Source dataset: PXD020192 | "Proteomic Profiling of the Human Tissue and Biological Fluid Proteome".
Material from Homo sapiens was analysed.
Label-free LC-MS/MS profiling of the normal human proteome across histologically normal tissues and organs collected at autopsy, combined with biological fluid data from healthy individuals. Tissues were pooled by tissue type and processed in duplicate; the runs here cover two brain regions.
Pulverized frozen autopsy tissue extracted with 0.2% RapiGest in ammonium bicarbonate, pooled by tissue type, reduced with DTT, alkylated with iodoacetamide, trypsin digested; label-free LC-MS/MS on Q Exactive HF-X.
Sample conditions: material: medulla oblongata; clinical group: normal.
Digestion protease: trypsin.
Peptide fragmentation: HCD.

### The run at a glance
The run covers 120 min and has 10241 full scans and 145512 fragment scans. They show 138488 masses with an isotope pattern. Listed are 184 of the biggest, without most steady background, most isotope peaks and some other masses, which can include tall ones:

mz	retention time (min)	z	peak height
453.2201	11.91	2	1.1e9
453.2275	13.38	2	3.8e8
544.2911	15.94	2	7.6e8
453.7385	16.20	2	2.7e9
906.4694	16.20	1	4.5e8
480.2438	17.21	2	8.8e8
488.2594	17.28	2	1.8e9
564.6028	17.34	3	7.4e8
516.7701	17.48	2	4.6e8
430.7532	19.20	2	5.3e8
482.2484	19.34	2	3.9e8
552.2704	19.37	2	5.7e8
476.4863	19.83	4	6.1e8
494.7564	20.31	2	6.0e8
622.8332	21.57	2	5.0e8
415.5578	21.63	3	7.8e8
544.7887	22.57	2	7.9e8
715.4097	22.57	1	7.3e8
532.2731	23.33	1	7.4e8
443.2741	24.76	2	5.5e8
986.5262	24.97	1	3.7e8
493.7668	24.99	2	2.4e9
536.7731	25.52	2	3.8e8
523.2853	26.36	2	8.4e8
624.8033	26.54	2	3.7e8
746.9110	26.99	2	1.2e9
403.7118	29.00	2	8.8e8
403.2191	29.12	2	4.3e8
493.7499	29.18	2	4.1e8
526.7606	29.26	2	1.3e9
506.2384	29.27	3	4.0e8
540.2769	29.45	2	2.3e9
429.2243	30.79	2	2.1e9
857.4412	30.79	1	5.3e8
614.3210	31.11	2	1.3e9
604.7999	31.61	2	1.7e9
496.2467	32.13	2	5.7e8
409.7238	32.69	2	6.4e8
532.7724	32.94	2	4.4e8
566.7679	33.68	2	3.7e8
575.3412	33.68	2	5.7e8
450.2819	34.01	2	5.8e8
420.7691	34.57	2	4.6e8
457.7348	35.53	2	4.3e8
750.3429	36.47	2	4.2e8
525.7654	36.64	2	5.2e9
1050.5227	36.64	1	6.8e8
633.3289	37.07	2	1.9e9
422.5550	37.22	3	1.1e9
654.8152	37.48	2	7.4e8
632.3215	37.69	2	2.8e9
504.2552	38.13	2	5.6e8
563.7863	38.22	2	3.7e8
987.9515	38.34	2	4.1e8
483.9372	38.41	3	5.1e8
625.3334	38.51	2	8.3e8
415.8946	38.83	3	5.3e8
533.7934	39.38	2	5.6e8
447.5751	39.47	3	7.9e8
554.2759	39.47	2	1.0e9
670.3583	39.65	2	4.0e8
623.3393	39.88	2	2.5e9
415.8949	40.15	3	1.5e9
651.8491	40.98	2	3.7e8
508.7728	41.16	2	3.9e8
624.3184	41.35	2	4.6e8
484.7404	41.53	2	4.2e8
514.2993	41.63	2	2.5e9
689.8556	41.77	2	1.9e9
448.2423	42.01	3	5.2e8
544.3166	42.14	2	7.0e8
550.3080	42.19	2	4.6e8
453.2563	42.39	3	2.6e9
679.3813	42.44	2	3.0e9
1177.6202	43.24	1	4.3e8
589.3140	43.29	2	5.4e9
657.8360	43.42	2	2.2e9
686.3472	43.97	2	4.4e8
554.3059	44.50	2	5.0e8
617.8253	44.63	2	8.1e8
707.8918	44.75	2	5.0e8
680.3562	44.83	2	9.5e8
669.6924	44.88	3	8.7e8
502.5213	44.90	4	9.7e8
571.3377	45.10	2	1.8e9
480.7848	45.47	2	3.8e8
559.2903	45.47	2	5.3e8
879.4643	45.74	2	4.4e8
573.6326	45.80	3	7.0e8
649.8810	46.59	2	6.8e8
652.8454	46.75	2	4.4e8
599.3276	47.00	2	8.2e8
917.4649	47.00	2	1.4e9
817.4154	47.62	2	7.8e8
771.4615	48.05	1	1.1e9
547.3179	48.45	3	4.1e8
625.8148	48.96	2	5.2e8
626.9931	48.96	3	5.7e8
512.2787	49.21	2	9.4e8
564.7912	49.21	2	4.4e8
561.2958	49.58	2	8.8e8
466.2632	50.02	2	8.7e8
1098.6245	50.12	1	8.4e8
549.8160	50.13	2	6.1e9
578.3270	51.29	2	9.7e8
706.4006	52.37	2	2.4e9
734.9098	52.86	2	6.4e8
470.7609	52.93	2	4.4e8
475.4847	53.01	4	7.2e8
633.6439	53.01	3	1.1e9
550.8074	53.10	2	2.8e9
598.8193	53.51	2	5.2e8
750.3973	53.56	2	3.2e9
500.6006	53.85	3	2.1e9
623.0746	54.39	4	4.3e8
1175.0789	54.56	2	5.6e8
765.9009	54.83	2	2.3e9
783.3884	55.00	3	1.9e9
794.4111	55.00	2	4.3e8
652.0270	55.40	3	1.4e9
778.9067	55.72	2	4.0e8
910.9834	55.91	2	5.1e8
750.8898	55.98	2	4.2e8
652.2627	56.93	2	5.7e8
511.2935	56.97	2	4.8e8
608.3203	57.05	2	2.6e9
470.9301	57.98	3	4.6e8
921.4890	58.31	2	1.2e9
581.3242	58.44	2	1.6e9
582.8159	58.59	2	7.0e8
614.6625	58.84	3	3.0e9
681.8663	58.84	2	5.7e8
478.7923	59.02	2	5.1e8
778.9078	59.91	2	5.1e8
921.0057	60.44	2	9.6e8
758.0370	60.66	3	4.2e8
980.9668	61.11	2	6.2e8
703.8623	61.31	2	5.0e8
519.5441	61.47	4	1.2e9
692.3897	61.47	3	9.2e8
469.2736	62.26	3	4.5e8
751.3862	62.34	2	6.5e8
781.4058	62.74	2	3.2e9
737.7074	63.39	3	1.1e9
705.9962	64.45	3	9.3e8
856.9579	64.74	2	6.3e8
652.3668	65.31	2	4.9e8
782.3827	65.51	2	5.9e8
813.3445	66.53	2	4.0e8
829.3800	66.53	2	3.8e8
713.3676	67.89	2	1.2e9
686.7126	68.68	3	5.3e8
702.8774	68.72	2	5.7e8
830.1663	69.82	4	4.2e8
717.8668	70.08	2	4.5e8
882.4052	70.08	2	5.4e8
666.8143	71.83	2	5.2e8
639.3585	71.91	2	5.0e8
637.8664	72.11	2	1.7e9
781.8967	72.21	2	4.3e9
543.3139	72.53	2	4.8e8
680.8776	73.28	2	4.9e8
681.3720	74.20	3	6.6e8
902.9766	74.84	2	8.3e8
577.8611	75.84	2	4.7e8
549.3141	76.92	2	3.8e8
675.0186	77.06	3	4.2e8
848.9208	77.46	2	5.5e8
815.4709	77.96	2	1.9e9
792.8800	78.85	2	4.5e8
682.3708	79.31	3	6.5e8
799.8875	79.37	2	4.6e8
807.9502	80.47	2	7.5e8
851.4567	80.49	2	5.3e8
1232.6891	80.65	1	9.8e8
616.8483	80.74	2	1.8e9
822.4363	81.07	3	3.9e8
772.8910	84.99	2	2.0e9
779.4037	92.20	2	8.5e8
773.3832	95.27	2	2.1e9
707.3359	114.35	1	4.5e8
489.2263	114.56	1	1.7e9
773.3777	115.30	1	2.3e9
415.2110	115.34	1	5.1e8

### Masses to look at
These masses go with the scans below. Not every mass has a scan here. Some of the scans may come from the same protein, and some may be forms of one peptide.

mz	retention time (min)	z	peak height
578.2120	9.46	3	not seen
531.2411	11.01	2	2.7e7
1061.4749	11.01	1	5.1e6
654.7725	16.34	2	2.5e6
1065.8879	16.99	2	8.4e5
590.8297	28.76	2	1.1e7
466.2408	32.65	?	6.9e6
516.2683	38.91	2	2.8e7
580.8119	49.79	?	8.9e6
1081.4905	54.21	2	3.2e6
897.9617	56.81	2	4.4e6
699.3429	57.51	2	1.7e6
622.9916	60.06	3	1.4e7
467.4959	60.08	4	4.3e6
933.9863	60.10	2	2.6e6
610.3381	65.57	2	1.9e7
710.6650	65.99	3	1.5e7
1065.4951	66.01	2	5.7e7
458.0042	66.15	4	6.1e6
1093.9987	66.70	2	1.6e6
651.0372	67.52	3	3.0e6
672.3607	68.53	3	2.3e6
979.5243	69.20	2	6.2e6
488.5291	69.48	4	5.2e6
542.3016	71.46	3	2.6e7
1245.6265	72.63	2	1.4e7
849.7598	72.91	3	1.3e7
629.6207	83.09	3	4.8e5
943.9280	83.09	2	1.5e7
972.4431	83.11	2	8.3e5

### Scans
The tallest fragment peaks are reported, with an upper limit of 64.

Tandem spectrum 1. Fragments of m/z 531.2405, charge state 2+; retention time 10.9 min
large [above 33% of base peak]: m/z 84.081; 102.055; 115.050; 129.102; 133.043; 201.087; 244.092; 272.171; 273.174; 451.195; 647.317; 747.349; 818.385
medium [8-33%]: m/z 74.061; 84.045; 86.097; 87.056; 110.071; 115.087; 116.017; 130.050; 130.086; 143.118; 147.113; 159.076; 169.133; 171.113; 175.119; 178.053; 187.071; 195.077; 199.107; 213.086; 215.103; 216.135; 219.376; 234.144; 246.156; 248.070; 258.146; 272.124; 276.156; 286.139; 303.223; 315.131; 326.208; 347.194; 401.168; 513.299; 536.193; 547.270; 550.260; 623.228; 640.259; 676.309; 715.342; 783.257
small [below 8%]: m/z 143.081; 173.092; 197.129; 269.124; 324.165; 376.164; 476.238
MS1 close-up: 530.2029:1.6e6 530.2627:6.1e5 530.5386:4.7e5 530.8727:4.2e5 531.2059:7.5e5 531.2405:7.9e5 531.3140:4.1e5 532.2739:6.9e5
First choice: GGEAAEAEAEK (confidence 99%)
Explained peaks:
y1-H2O	129.102
y7	747.349
b3	244.092
imm. E	102.055
imm. K-NH3	84.081
b2	115.050
y8	818.385
y6	676.309
y5	547.270
y1	147.113
y3	347.194
imm. E-H2O	84.045
a2	87.056
y1-NH3	130.086
b4	315.131
internal EAA	272.124
y2-H2O	258.146
y2	276.156
internal EAAE	401.168
y4	476.238

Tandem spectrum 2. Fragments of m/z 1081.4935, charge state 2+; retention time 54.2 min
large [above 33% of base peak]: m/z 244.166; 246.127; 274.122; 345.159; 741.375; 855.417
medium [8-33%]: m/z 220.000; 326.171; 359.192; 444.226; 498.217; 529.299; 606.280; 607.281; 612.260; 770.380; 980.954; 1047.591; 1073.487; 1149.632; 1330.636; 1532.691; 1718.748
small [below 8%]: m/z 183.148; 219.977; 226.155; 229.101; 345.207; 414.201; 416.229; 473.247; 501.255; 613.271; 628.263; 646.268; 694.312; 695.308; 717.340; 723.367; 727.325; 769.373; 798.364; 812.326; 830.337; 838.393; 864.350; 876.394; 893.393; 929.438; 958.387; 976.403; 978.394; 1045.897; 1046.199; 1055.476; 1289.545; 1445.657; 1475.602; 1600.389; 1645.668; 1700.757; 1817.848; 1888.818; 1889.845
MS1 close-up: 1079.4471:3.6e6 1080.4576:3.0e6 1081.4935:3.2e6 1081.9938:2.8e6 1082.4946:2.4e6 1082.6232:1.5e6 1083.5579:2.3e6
First choice: C(+57.02)IAVGESDGSIW(+31.99)NPDGIDPK (confidence 90%)
Explained peaks:
b3	345.159
a2	246.127
b2	274.122
y2	244.166
y8	855.417
y7	741.375
internal PDGID	498.217
y5	529.299
y16	1718.748
y9	1073.487
b4	444.226
y14	1532.691
y3	359.192
y12	1330.636
internal IDP	326.171
y2-H2O	226.155
y9-H2O	1055.476
a4	416.229
y13	1445.657
b12-H2O	1289.545
b10	976.403
b10-H2O	958.387
y7-H2O	723.367
y8-NH3	838.393
b5	501.255
y16-H2O	1700.757

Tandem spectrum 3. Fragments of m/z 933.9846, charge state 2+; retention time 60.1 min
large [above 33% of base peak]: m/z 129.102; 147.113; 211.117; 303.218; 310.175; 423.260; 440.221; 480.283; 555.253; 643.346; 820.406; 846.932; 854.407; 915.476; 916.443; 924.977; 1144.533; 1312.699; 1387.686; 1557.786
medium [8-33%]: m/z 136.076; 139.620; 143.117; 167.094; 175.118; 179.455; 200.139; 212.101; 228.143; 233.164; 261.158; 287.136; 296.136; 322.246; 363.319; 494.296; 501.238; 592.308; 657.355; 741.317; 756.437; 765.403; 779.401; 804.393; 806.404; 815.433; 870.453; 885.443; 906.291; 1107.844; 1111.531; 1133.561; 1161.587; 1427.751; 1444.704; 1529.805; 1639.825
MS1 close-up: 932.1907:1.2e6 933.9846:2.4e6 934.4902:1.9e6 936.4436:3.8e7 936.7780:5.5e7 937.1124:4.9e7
First choice: ARPDDGELKELYGLYK (confidence 99%)
Explained peaks:
b5	555.253
y2	310.175
b4	440.221
precursor-H2O(2+)	924.977
y1-H2O	129.102
y4	480.283
b2-NH3	211.117
b8	854.407
b14	1557.786
b12	1387.686
y5	643.346
y3	423.260
y11	1312.699
y14(2+)	820.406
y1	147.113
y14	1639.825
b7	741.317
y12	1427.751
b13	1444.704
b2	228.143
a14	1529.805
y6	756.437
b10	1111.531
imm. Y	136.076
b14(2+)	779.401

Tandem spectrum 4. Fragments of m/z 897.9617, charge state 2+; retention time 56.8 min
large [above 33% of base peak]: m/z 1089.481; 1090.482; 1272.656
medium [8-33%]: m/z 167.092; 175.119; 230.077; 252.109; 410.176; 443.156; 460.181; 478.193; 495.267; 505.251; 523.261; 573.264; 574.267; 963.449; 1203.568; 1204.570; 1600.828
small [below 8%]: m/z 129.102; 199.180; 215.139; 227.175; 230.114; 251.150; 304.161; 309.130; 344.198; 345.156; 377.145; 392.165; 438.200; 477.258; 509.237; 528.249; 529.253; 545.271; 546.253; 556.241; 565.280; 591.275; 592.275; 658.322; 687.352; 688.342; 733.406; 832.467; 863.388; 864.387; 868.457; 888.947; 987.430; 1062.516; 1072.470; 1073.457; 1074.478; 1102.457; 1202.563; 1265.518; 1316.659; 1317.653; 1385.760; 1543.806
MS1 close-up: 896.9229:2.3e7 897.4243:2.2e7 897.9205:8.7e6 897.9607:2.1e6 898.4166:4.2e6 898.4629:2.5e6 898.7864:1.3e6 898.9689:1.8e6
First choice: H(+57.02)GGTIPIVPTAEFQDR (confidence 50%); else (+57.02)-HGGTIPIVPTAEFQDR (confidence 35%)
Explained peaks, assuming the first:
y11	1272.656
a1	167.092
b5	523.261
b2	252.109
b4	410.176
y8	963.449
y1	175.119
b5-H2O	505.251
y15	1600.828
a5	495.267
y14	1543.806
b8	832.467
b4-H2O	392.165
precursor-H2O(2+)	888.947
internal PTAEF	546.253
y9	1062.516
b3	309.130
b7	733.406

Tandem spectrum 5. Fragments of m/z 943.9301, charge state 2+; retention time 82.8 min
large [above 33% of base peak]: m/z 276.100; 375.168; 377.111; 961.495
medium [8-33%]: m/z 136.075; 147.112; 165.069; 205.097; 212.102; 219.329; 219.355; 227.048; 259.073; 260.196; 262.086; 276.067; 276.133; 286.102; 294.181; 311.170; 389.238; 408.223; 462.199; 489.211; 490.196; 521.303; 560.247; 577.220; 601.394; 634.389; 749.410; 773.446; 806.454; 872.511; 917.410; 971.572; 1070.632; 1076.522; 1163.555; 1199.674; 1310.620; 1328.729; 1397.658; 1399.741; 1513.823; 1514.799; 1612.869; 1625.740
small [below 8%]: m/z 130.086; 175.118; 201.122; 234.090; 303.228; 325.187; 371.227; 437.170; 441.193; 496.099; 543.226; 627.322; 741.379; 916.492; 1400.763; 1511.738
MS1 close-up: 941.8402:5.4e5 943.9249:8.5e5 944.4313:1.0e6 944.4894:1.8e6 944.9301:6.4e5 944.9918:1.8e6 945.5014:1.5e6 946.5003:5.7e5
First choice: TC(+57.02)DISFSDPDDLLNFK (confidence 99%)
Explained peaks:
b3	377.111
y8	961.495
b2	262.086
y12	1397.658
y10	1163.555
a4	462.199
y5	634.389
y11	1310.620
y3	408.223
y1	147.112
y9	1076.522
y4	521.303
y6	749.410
b4	490.196
y2	294.181
y14	1625.740
b5	577.220
a2	234.090
internal PDDL	441.193
y1-NH3	130.086

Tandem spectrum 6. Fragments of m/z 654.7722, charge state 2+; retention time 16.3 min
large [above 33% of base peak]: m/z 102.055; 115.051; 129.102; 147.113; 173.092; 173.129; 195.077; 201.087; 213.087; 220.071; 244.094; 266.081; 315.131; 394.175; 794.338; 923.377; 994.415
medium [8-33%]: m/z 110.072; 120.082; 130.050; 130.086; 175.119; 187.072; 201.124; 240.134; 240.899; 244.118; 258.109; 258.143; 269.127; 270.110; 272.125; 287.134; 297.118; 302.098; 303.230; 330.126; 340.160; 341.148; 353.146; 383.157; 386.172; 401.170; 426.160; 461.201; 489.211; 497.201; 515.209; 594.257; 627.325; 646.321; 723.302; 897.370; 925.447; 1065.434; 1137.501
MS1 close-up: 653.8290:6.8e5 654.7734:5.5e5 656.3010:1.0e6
Against scan 1, this peptide measures about 247.06 Da heavier. Shared peaks include that scan's b2, b3 and b4. Moved by the same mass: scan 1's y1 to 394.175 (y3 here), y3 to 594.257 (y5 here), y4 to 723.302 (y6 here), y5 to 794.338 (y7 here), y6 to 923.377 (y8 here).
First choice: GGEAAEAEAEKC(+57.02)S (confidence 99%)
Explained peaks:
b3	244.094
y3	394.175
b2	115.051
imm. E	102.055
y8	923.377
b4	315.131
y7	794.338
y9	994.415
y2	266.081
y6-H2O(2+)	353.146
b6	515.209
y5	594.257
internal EAAE	401.170
b6-H2O	497.201
y6	723.302
internal EAA	272.125
internal AEKC(+57.02)	489.211
b5	386.172
internal GEA	258.109
b10-H2O	897.370
b4-H2O	297.118
a4	287.134

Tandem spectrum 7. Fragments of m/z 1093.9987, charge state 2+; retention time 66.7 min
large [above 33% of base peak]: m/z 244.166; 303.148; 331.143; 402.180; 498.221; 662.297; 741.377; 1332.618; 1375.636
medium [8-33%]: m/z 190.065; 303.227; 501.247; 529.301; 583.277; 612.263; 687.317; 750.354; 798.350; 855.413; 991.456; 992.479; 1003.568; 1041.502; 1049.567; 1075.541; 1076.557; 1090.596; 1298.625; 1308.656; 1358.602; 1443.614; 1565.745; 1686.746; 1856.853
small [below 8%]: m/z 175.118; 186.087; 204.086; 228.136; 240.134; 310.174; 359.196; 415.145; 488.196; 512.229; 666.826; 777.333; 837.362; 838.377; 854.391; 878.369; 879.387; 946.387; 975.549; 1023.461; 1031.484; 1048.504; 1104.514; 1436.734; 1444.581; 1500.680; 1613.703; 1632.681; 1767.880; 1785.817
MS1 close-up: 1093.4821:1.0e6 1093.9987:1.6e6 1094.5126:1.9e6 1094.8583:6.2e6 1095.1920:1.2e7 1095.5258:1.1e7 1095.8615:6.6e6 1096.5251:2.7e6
Against scan 2, the neutral mass is about 25.01 Da heavier. Shared peaks include scan 2's y2, y3, y5, y7 and y8.
First choice: (+57.02)-C(+57.02)IAVGESDGSIWNPDGIDPK (confidence 75%)
Explained peaks:
a2	303.148
b3	402.180
b2	331.143
internal PDGID	498.221
y7	741.377
y2	244.166
y16	1686.746
a1	190.065
b4	501.247
y8	855.413
y5	529.301
y9	1041.502
y18	1856.853
y12	1298.625
b6	687.317
y14	1500.680
y17	1785.817
b9	946.387
y3	359.196
internal AVG	228.136

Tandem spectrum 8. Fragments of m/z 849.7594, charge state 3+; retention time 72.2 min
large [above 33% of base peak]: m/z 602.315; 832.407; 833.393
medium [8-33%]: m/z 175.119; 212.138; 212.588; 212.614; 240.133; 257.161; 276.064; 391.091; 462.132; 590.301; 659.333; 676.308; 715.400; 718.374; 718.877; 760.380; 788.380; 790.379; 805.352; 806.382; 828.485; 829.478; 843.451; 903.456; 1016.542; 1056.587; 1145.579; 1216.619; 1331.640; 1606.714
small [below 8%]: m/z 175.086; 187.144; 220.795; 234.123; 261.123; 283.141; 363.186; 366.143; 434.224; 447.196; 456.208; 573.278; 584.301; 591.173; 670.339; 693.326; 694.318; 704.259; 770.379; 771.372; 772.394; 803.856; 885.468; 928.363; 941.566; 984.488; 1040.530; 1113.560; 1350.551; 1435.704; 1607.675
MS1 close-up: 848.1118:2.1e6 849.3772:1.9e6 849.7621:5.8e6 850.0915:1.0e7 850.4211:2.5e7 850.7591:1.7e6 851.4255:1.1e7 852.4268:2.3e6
First choice: (+57.02)-AKPYEGSILEADC(+57.02)DILIPAASEK (confidence 65%); else AK(+57.02)PYEGSILEADC(+57.02)DILIPAASEK (confidence 5%)
Explained peaks, assuming the first:
y6	602.315
y7	715.400
y8	828.485
b2	257.161
b8	903.456
b7	790.379
internal DC(+57.02)	276.064
y10	1056.587
b9	1016.542
b10	1145.579
b11	1216.619
b2-NH3	240.133
b12	1331.640
b14	1606.714
internal DC(+57.02)D	391.091
internal ADC(+57.02)D	462.132
y3	363.186
b14(2+)	803.856
y4	434.224
internal PAASE	456.208
y6-H2O	584.301
y9	941.566
y13-NH3(2+)	693.326
internal PY	261.123

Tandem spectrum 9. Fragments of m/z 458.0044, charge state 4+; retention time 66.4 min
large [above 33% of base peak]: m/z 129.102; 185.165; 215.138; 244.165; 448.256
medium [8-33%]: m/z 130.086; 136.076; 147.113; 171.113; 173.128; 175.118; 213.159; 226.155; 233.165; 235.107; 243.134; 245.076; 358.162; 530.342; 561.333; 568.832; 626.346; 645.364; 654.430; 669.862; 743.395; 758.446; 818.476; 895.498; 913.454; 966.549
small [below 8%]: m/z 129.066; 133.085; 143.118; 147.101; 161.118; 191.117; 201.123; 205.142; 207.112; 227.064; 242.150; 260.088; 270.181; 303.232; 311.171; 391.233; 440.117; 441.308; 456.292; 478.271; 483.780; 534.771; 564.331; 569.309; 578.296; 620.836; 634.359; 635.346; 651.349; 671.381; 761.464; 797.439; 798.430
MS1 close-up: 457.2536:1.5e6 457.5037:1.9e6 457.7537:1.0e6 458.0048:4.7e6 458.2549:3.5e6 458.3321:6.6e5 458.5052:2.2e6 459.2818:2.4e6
First choice: LEDFKLQHGSILGFPK (confidence 99%)
Explained peaks:
y2	244.165
y4	448.256
y1-H2O	129.102
a2	215.138
b2	243.134
y2-H2O	226.155
y1	147.113
y5	561.333
b3	358.162
y8	818.476
y1-NH3	130.086
b10(2+)	578.296
y3	391.233
y7	761.464
b9(2+)	534.771
y9(2+)	478.271

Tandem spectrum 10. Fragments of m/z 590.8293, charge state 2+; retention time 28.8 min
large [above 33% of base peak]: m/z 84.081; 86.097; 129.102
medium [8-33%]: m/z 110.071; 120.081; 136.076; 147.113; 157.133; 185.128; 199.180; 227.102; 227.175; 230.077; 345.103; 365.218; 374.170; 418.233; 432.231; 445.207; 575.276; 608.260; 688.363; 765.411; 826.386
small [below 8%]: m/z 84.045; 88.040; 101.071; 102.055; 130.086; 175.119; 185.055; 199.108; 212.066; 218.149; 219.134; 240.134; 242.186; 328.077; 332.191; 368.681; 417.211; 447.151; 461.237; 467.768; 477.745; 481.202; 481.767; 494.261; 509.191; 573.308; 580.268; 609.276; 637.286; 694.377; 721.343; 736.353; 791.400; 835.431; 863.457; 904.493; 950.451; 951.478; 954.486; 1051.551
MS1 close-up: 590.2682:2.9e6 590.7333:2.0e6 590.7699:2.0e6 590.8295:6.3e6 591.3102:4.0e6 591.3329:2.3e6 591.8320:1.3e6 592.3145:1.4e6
First choice: IIKPC(+57.02)NHVLS (confidence 35%)
Explained peaks:
imm. L/I	86.097
imm. K-NH3	84.081
a2	199.180
y7	826.386
b7(2+)	432.231
internal PC(+57.02)NHV	608.260
imm. H	110.071
b2	227.175
y8	954.486
internal PC(+57.02)NH	509.191
y1-H2O	88.040
b7	863.457
internal PC(+57.02)NHVL	721.343
b8(2+)	481.767
y2	219.134
y8(2+)	477.745

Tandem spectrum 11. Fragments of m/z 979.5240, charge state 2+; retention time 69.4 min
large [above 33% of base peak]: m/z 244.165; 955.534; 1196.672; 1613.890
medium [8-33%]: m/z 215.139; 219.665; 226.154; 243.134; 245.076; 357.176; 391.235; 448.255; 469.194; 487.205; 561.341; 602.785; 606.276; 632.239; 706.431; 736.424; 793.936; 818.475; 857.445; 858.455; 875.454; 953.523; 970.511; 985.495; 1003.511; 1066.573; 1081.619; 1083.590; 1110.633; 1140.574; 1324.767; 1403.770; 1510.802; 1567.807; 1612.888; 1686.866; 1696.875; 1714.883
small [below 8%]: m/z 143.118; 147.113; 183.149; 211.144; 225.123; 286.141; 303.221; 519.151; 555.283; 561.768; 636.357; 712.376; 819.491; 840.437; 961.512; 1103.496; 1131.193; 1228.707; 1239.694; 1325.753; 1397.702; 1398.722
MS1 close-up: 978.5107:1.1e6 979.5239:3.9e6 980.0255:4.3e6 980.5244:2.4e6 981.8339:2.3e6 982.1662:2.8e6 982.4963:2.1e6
Relative to scan 9, this peptide measures about 129.04 Da heavier. Shared peaks include scan 9's y1, y2, y3, y4, y5 and y8. Moved by the same mass: that scan's b3 to 487.205 (b4 here).
First choice: ELEDFKLQHGSILGFPK (confidence 99%)
Explained peaks:
y2	244.165
y11	1196.672
y9	955.534
precursor-H2O(2+)	970.511
b15	1714.883
y4	448.255
y8	818.475
y13(2+)	736.424
y2-H2O	226.154
y10	1083.590
a2	215.139
b4-H2O	469.194
b7	875.454
y15(2+)	858.455
b7-H2O	857.445
y5	561.341
y10-NH3	1066.573
y12	1324.767
b15-H2O	1696.875
b8	1003.511
b4	487.205
y3	391.235
b9	1140.574
b8-H2O	985.495
b13	1510.802
b14	1567.807
b2	243.134
internal ED	245.076
y14(2+)	793.936
y1	147.113
b12	1397.702
b2-H2O	225.123

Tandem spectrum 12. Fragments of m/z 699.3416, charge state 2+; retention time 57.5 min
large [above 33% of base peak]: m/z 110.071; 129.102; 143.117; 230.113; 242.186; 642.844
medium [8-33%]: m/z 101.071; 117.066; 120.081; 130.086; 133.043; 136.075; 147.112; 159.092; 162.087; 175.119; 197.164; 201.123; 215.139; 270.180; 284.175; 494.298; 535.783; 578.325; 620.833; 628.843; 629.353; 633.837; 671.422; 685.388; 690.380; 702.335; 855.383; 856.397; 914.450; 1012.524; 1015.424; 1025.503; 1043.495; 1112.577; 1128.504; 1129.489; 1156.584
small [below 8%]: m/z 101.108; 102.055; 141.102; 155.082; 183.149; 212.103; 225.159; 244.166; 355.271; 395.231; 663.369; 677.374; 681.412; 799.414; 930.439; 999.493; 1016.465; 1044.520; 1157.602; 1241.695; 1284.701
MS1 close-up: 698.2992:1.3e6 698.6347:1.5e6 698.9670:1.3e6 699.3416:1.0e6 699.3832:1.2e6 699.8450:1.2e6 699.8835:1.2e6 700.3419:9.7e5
First choice: (+57.02)-LVIC(+57.02)PDEGFYK (confidence 35%)
Explained peaks:
y1-H2O	129.102
a2	242.186
a1	143.117
imm. F	120.081
y9	1128.504
imm. Y	136.075
b2	270.180
y7	855.383
y1	147.112
y8	1015.424
imm. C(cam)	133.043
y1-NH3	130.086
imm. K	101.108
imm. E	102.055
a3	355.271

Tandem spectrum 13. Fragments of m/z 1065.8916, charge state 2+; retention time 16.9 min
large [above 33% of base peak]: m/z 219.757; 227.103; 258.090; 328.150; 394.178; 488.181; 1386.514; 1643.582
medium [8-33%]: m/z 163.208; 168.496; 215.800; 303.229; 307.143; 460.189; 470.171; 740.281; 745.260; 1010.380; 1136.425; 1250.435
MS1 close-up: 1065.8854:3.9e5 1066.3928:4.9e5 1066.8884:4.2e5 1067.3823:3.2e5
First choice: PETC(+57.02)PC(+57.02)PSGGSC(+57.02)TC(+57.02)ADSC(+57.02)K (confidence 90%)
Explained peaks:
y13	1386.514
y15	1643.582
b4	488.181
b2	227.103
internal C(+57.02)P	258.090
b3	328.150
y3	394.178
b4-H2O	470.171
b6	745.260
a4	460.189
y2	307.143
y6	740.281

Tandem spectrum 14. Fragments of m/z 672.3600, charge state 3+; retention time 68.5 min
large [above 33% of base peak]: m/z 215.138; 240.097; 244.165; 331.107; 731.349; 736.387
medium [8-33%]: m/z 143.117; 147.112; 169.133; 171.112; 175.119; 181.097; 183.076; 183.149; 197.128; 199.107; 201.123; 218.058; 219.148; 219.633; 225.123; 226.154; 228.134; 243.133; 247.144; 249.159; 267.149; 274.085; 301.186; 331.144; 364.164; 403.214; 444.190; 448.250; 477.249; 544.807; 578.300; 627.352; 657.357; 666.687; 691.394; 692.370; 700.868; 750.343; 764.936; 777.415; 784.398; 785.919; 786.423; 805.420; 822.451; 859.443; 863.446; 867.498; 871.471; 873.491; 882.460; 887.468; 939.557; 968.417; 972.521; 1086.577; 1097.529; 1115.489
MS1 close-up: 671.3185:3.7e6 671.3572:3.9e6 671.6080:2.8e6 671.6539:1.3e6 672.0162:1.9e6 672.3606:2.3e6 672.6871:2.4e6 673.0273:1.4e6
Compared with scan 11, the neutral mass is about 57.02 Da heavier. The peaks in common include scan 11's b2, y1, y2 and y4. Moved by the same mass, divided by the ion's charge: scan 11's y13(2+) to 764.936, y14(2+) to 822.451.
First choice: ELEDFKLQH(+57.02)GSILGFPK (confidence 65%)
Explained peaks:
a2	215.138
y2	244.165
precursor-NH3(3+)	666.687
y1	147.112
b2	243.133
y12(2+)	691.394
y14(2+)	822.451
y2-H2O	226.154
y13(2+)	764.936
b2-H2O	225.123
y4	448.250
y11(2+)	627.352
b13(2+)	784.398

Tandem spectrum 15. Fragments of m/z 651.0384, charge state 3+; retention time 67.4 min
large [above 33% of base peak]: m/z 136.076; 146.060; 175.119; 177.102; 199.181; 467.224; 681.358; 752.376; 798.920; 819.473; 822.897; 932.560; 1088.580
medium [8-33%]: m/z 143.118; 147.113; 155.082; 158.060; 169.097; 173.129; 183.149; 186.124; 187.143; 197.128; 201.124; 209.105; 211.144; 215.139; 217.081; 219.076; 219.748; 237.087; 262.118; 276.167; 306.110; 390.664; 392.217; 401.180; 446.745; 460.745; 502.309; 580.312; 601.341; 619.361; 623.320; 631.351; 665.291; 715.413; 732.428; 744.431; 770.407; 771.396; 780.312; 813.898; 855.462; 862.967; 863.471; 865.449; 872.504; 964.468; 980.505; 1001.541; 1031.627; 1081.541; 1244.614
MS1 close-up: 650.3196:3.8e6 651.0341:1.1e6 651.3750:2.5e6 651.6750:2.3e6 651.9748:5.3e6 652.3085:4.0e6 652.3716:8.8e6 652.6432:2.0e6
First choice: IIKPC(+57.02)NH(+57.02)VLSLSFPIR (confidence 65%); else IIK(+57.02)PC(+57.02)NHVLSLSFPIR (confidence 5%)
Explained peaks, assuming the first:
y8	932.560
a2	199.181
y1	175.119
y7	819.473
y13(2+)	798.920
y14(2+) 13C	863.471
b7(2+)	460.745
y5	619.361
y14(2+)	862.967
y9	1031.627
b8-H2O	1001.541
y5-H2O	601.341
y6-NH3	715.413

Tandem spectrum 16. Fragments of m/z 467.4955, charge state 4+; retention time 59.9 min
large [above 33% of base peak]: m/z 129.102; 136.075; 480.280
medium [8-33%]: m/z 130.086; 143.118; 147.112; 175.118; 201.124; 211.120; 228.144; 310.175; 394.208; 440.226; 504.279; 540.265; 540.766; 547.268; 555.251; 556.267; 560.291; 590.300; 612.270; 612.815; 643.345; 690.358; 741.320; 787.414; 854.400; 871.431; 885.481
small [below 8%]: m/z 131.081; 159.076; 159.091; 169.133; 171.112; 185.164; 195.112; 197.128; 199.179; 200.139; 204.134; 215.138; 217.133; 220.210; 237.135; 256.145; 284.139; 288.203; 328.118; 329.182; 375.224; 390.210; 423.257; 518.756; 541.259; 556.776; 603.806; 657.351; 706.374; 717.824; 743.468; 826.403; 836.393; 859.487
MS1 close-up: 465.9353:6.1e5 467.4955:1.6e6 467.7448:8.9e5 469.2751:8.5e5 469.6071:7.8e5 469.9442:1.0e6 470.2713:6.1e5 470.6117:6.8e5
The same neutral mass as scan 3, at another charge and at about the same time. Recurring here: scan 3's b5, b7, b8, y1, y2, y3, y4 and y5.
First choice: ARPDDGELKELYGLYK (confidence 99%)
Explained peaks:
imm. Y	136.075
y1-H2O	129.102
y4	480.280
y1	147.112
y2	310.175
internal GL-CO	143.118
b8	854.400
y1-NH3	130.086
b2-NH3	211.120
b10(2+)	556.267
b7	741.320
b5	555.251
y14(3+)	547.268
b4	440.226
b11(2+)	612.815
b6	612.270
y5	643.345
b2	228.144
y7	885.481
y3	423.257
a8	826.403
internal GL	171.112
b11-H2O(2+)	603.806
b8-H2O	836.393

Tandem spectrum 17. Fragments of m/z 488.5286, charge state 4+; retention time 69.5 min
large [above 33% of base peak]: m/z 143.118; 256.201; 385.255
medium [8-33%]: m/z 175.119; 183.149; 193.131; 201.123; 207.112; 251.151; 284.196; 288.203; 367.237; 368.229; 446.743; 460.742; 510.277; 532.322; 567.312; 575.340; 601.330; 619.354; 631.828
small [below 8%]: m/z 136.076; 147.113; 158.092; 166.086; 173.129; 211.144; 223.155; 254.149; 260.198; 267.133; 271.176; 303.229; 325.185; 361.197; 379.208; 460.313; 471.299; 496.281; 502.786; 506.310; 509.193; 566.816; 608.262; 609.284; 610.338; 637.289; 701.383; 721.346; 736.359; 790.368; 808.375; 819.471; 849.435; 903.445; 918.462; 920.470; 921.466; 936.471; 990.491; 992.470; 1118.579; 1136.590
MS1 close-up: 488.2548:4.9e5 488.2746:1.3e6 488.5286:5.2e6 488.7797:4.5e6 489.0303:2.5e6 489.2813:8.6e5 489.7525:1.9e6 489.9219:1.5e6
First choice: (+57.02)-IIKPC(+57.02)NHVLSLSFPIR (confidence 70%)
Explained peaks:
y3	385.255
a1	143.118
a2	256.201
y1	175.119
y5	619.354
b7(2+)	460.742
y4	532.322
y2	288.203
y3(2+)	193.131
b8(2+)	510.277
b10-H2O(2+)	601.330
b2	284.196
y3-NH3	368.229
internal LS	201.123
internal PI-CO	183.149
b9(2+)	566.816
b10(2+)	610.338
internal LS-CO	173.129
internal PC(+57.02)NHV	608.262
internal PC(+57.02)NHVL	721.346
internal PI	211.144
b12-H2O(2+)	701.383
y2-NH3	271.176
y1-NH3	158.092
y7	819.471
internal PC(+57.02)NH	509.193
b7	920.470
b7-NH3	903.445

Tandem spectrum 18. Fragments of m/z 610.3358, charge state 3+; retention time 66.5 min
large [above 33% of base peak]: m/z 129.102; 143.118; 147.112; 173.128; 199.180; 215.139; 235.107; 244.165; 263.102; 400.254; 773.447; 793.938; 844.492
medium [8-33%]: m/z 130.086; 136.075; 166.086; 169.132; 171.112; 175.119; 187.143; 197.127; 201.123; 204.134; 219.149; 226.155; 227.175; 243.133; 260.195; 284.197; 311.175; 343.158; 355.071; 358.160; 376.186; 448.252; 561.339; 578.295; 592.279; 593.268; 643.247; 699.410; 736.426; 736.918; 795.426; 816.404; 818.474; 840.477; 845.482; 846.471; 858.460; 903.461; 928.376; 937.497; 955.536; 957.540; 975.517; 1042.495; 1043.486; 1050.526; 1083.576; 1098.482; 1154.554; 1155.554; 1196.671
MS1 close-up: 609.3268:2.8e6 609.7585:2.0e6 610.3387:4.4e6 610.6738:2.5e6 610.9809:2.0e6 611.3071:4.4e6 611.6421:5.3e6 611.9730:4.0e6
Same neutral mass as scan 9, in a different charge state and at about the same time. Recurring here: that scan's b2, b3, b10(2+), y1, y2, y4, y5 and y8.
First choice: LEDFKLQHGSILGFPK (confidence 99%)
Explained peaks:
y1-H2O	129.102
y2	244.165
a2	215.139
y1	147.112
y14(2+)	793.938
b2	243.133
y8	818.474
y9	955.536
internal ILG	284.197
y1-NH3	130.086
y2-H2O	226.155
y15(2+)	858.460
b3	358.160
y5	561.339
y13(2+)	736.426
y11	1196.671
b10(2+)	578.295
b9-H2O	1050.526
y4	448.252

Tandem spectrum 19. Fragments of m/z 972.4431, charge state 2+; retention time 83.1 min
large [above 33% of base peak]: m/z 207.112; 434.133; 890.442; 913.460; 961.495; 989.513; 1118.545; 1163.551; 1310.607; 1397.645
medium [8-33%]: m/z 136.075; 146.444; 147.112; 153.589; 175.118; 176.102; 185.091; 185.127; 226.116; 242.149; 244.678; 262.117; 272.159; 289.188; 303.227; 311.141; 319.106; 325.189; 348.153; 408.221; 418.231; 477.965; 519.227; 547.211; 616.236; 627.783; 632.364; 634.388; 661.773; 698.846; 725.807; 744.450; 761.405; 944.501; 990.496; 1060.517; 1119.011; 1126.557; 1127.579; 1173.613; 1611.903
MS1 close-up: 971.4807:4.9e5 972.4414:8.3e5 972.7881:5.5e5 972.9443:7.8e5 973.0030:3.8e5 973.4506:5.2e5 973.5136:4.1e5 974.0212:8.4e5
Relative to scan 5, this peptide measures about 57.03 Da heavier. Recurring here: scan 5's y1, y3, y5, y8, y10, y11 and y12. Shifted by that mass: scan 5's b2 to 319.106, b3 to 434.133, b4 to 547.211.
First choice: (+57.02)-TC(+57.02)DISFSDPDDLLNFK (confidence 85%)
Explained peaks:
b3	434.133
y8	961.495
y12	1397.645
y10	1163.551
y11	1310.607
y1	147.112
b5-H2O	616.236
y5	634.388
b4	547.211
y3	408.221
b2	319.106

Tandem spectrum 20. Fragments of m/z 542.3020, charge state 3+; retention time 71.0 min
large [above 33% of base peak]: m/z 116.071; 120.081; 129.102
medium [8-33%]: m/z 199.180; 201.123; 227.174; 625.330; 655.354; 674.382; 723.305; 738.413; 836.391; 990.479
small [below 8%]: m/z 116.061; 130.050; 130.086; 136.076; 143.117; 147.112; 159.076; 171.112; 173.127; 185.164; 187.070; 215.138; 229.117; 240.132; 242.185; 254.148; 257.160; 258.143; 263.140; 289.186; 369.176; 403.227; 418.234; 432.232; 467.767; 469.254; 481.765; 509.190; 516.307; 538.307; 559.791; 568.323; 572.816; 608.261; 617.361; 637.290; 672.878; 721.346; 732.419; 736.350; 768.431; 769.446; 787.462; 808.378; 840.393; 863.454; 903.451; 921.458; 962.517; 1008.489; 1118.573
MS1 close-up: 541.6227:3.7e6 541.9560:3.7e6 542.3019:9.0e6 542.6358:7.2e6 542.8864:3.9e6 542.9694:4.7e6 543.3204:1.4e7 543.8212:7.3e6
First choice: IIKPC(+57.02)NHVLSLSFP (confidence 75%)
Explained peaks:
y1	116.071
imm. F	120.081
a2	199.180
internal LS	201.123
b2	227.174
y2	263.140
internal PC(+57.02)NHVL	721.346
b12-H2O(2+)	672.878
internal PC(+57.02)NHV	608.261
b8	962.517
b8(2+)	481.765
b7(2+)	432.232
internal LS-CO	173.127
internal PC(+57.02)NH	509.190
internal IK	242.185
b10-H2O(2+)	572.816
b7	863.454
b9(2+)	538.307

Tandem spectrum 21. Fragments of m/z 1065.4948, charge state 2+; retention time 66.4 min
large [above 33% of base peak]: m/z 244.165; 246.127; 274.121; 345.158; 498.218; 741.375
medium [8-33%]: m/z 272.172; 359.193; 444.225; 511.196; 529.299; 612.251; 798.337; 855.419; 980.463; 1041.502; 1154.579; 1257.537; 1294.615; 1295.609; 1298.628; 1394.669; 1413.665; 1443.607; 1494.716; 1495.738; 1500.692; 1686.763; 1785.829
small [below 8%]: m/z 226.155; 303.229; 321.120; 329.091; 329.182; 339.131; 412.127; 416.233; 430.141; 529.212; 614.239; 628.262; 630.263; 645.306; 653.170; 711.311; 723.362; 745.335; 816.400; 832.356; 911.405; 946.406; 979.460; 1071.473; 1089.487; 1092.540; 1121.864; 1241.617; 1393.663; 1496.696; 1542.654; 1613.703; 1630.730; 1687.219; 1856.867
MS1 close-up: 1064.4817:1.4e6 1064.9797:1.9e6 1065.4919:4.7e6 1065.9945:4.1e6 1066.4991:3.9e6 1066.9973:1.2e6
Compared with scan 2, this peptide measures about 32.00 Da lighter. Shared peaks include that scan's b2, b3, b4, y2, y3, y5, y7 and y8. Shifted by that mass: that scan's y9 to 1041.502, y12 to 1298.628, y13 to 1413.665, y14 to 1500.692, y16 to 1686.763.
First choice: C(+57.02)IAVGESDGSIWNPDGIDPK (confidence 99%)
Explained peaks:
b3	345.158
a2	246.127
y2	244.165
b2	274.121
y7	741.375
internal PDGID	498.218
y9	1041.502
y16	1686.763
y8	855.419
y5	529.299
y14	1500.692
y12	1298.628
b4	444.225
y3	359.193
y17	1785.829
y10	1154.579
y13	1413.665
a4	416.233
y18	1856.867
b8	832.356
y2-H2O	226.155
y11	1241.617
b11-H2O	1071.473
y7-H2O	723.362
b11	1089.487

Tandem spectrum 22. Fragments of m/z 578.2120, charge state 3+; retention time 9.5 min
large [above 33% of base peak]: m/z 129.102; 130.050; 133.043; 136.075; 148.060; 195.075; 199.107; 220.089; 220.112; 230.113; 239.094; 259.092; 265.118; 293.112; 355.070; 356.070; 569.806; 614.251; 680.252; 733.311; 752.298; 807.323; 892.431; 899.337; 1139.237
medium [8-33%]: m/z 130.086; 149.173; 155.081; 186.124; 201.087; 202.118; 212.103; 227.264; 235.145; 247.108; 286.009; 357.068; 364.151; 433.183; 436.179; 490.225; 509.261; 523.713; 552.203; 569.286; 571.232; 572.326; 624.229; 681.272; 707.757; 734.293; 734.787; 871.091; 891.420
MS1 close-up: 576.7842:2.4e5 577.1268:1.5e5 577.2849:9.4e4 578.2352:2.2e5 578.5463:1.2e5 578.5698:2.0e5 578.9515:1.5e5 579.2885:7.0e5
First choice: (+57.02)-KSC(+57.02)C(+57.02)SC(+57.02)C(+57.02)PAEC(+57.02)EK (confidence 30%); else K(+57.02)SC(+57.02)C(+57.02)SC(+57.02)C(+57.02)PAEC(+57.02)EK (confidence 5%)
Explained peaks, assuming the first:
y1-H2O	129.102
b5	680.252
y6	733.311
imm. C(cam)	133.043
b1	186.124
b3	433.183
y3	436.179
y1-NH3	130.086

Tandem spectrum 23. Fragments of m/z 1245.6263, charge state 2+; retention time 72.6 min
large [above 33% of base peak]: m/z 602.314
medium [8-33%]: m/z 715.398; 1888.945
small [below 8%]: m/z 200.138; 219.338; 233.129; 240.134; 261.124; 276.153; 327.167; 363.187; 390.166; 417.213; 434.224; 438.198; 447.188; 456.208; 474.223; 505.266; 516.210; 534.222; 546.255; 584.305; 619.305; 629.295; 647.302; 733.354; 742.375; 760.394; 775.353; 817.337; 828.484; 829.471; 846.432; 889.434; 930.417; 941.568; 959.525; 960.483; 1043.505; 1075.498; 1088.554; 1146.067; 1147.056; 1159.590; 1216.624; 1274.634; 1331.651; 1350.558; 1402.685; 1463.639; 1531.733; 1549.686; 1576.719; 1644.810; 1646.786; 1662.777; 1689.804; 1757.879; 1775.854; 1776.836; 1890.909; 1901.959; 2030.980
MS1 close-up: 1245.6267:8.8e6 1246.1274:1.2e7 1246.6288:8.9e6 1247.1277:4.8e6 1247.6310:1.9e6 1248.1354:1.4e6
First choice: AKPYEGSILEADC(+57.02)DILIPAASEK (confidence 99%)
Explained peaks:
y6	602.314
b17	1888.945
y7	715.398
y3	363.187
y15	1644.810
internal PYE	390.166
y4	434.224
y13	1402.685
b16	1775.854
y14	1531.733
y8	828.484
y6-H2O	584.305
b6-NH3	629.295
internal PAASE	456.208
b8	846.432
internal PY-CO	233.129
b10	1088.554
y21(2+)	1146.067
internal PYEGSI	647.302
y18	1901.959
y9	941.568
b15	1662.777
internal PAA	240.134
b9	959.525
b14	1549.686
y12	1331.651
internal PY	261.124
y11	1216.624
internal PYEGS	534.222
internal PYEG	447.188
b12	1274.634
y16	1757.879
y5	505.266
b11	1159.590
internal PAAS	327.167
b14(2+)	775.353
b7	733.354
y19	2030.980
b2	200.138
y2	276.153

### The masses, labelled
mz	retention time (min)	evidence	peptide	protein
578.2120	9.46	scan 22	(+57.02)-KSC(+57.02)C(+57.02)SC(+57.02)C(+57.02)PAEC(+57.02)EK (only a guess)	MT3, if the peptide is right
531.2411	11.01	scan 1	GGEAAEAEAEK	MT3
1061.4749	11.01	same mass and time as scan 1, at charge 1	GGEAAEAEAEK	MT3
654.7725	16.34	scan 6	GGEAAEAEAEKC(+57.02)S	MT3
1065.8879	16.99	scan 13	PETC(+57.02)PC(+57.02)PSGGSC(+57.02)TC(+57.02)ADSC(+57.02)K	MT3
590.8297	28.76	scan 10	IIKPC(+57.02)NHVLS (only a guess)	GLUD1 (or a close relative), if the peptide is right
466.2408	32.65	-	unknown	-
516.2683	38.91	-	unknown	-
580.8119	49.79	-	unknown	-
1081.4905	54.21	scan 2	C(+57.02)IAVGESDGSIW(+31.99)NPDGIDPK	GLUD1 (or a close relative)
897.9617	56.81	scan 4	H(+57.02)GGTIPIVPTAEFQDR (site uncertain)	GLUD1
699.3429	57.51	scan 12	(+57.02)-LVIC(+57.02)PDEGFYK (only a guess)	UBE2M, if the peptide is right
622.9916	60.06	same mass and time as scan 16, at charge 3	ARPDDGELKELYGLYK	ACBD7
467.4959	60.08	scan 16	ARPDDGELKELYGLYK	ACBD7
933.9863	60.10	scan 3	ARPDDGELKELYGLYK	ACBD7
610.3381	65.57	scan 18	LEDFKLQHGSILGFPK	GLUD1 (or a close relative)
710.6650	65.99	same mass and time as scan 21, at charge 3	C(+57.02)IAVGESDGSIWNPDGIDPK	GLUD1 (or a close relative)
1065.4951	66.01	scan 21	C(+57.02)IAVGESDGSIWNPDGIDPK	GLUD1 (or a close relative)
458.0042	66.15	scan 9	LEDFKLQHGSILGFPK	GLUD1 (or a close relative)
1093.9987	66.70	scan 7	(+57.02)-C(+57.02)IAVGESDGSIWNPDGIDPK (uncertain)	GLUD1 (or a close relative), if the peptide is right
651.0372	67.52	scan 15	IIKPC(+57.02)NH(+57.02)VLSLSFPIR (uncertain)	GLUD1 (or a close relative), if the peptide is right
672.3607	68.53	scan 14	ELEDFKLQH(+57.02)GSILGFPK (uncertain)	GLUD1 (or a close relative), if the peptide is right
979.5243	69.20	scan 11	ELEDFKLQHGSILGFPK	GLUD1 (or a close relative)
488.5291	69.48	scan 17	(+57.02)-IIKPC(+57.02)NHVLSLSFPIR (uncertain)	GLUD1 (or a close relative), if the peptide is right
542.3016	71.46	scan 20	IIKPC(+57.02)NHVLSLSFP (uncertain)	GLUD1 (or a close relative), if the peptide is right
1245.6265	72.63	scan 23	AKPYEGSILEADC(+57.02)DILIPAASEK	GLUD1
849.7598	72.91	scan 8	(+57.02)-AKPYEGSILEADC(+57.02)DILIPAASEK (uncertain)	GLUD1, if the peptide is right
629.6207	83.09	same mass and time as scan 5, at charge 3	TC(+57.02)DISFSDPDDLLNFK	UBE2M
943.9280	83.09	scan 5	TC(+57.02)DISFSDPDDLLNFK	UBE2M
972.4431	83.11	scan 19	(+57.02)-TC(+57.02)DISFSDPDDLLNFK	UBE2M

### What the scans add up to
- Scans 1, 6 and 13: 3 peptides of Metallothionein-3 (MT3, P25713). These scans cover residues 3-21 and 53-65 of its 68 residues. Scan 22 may belong here too.
- Scans 2, 4, 9, 11, 18, 21 and 23: 5 peptides of Glutamate dehydrogenase 1, mitochondrial (GLUD1, P00367). These scans cover residues 327-386 and 481-496 of its 558 residues. 3 of the peptides could also come from a close relative. Scans 7, 8, 10, 14, 15, 17 and 20 may belong here too.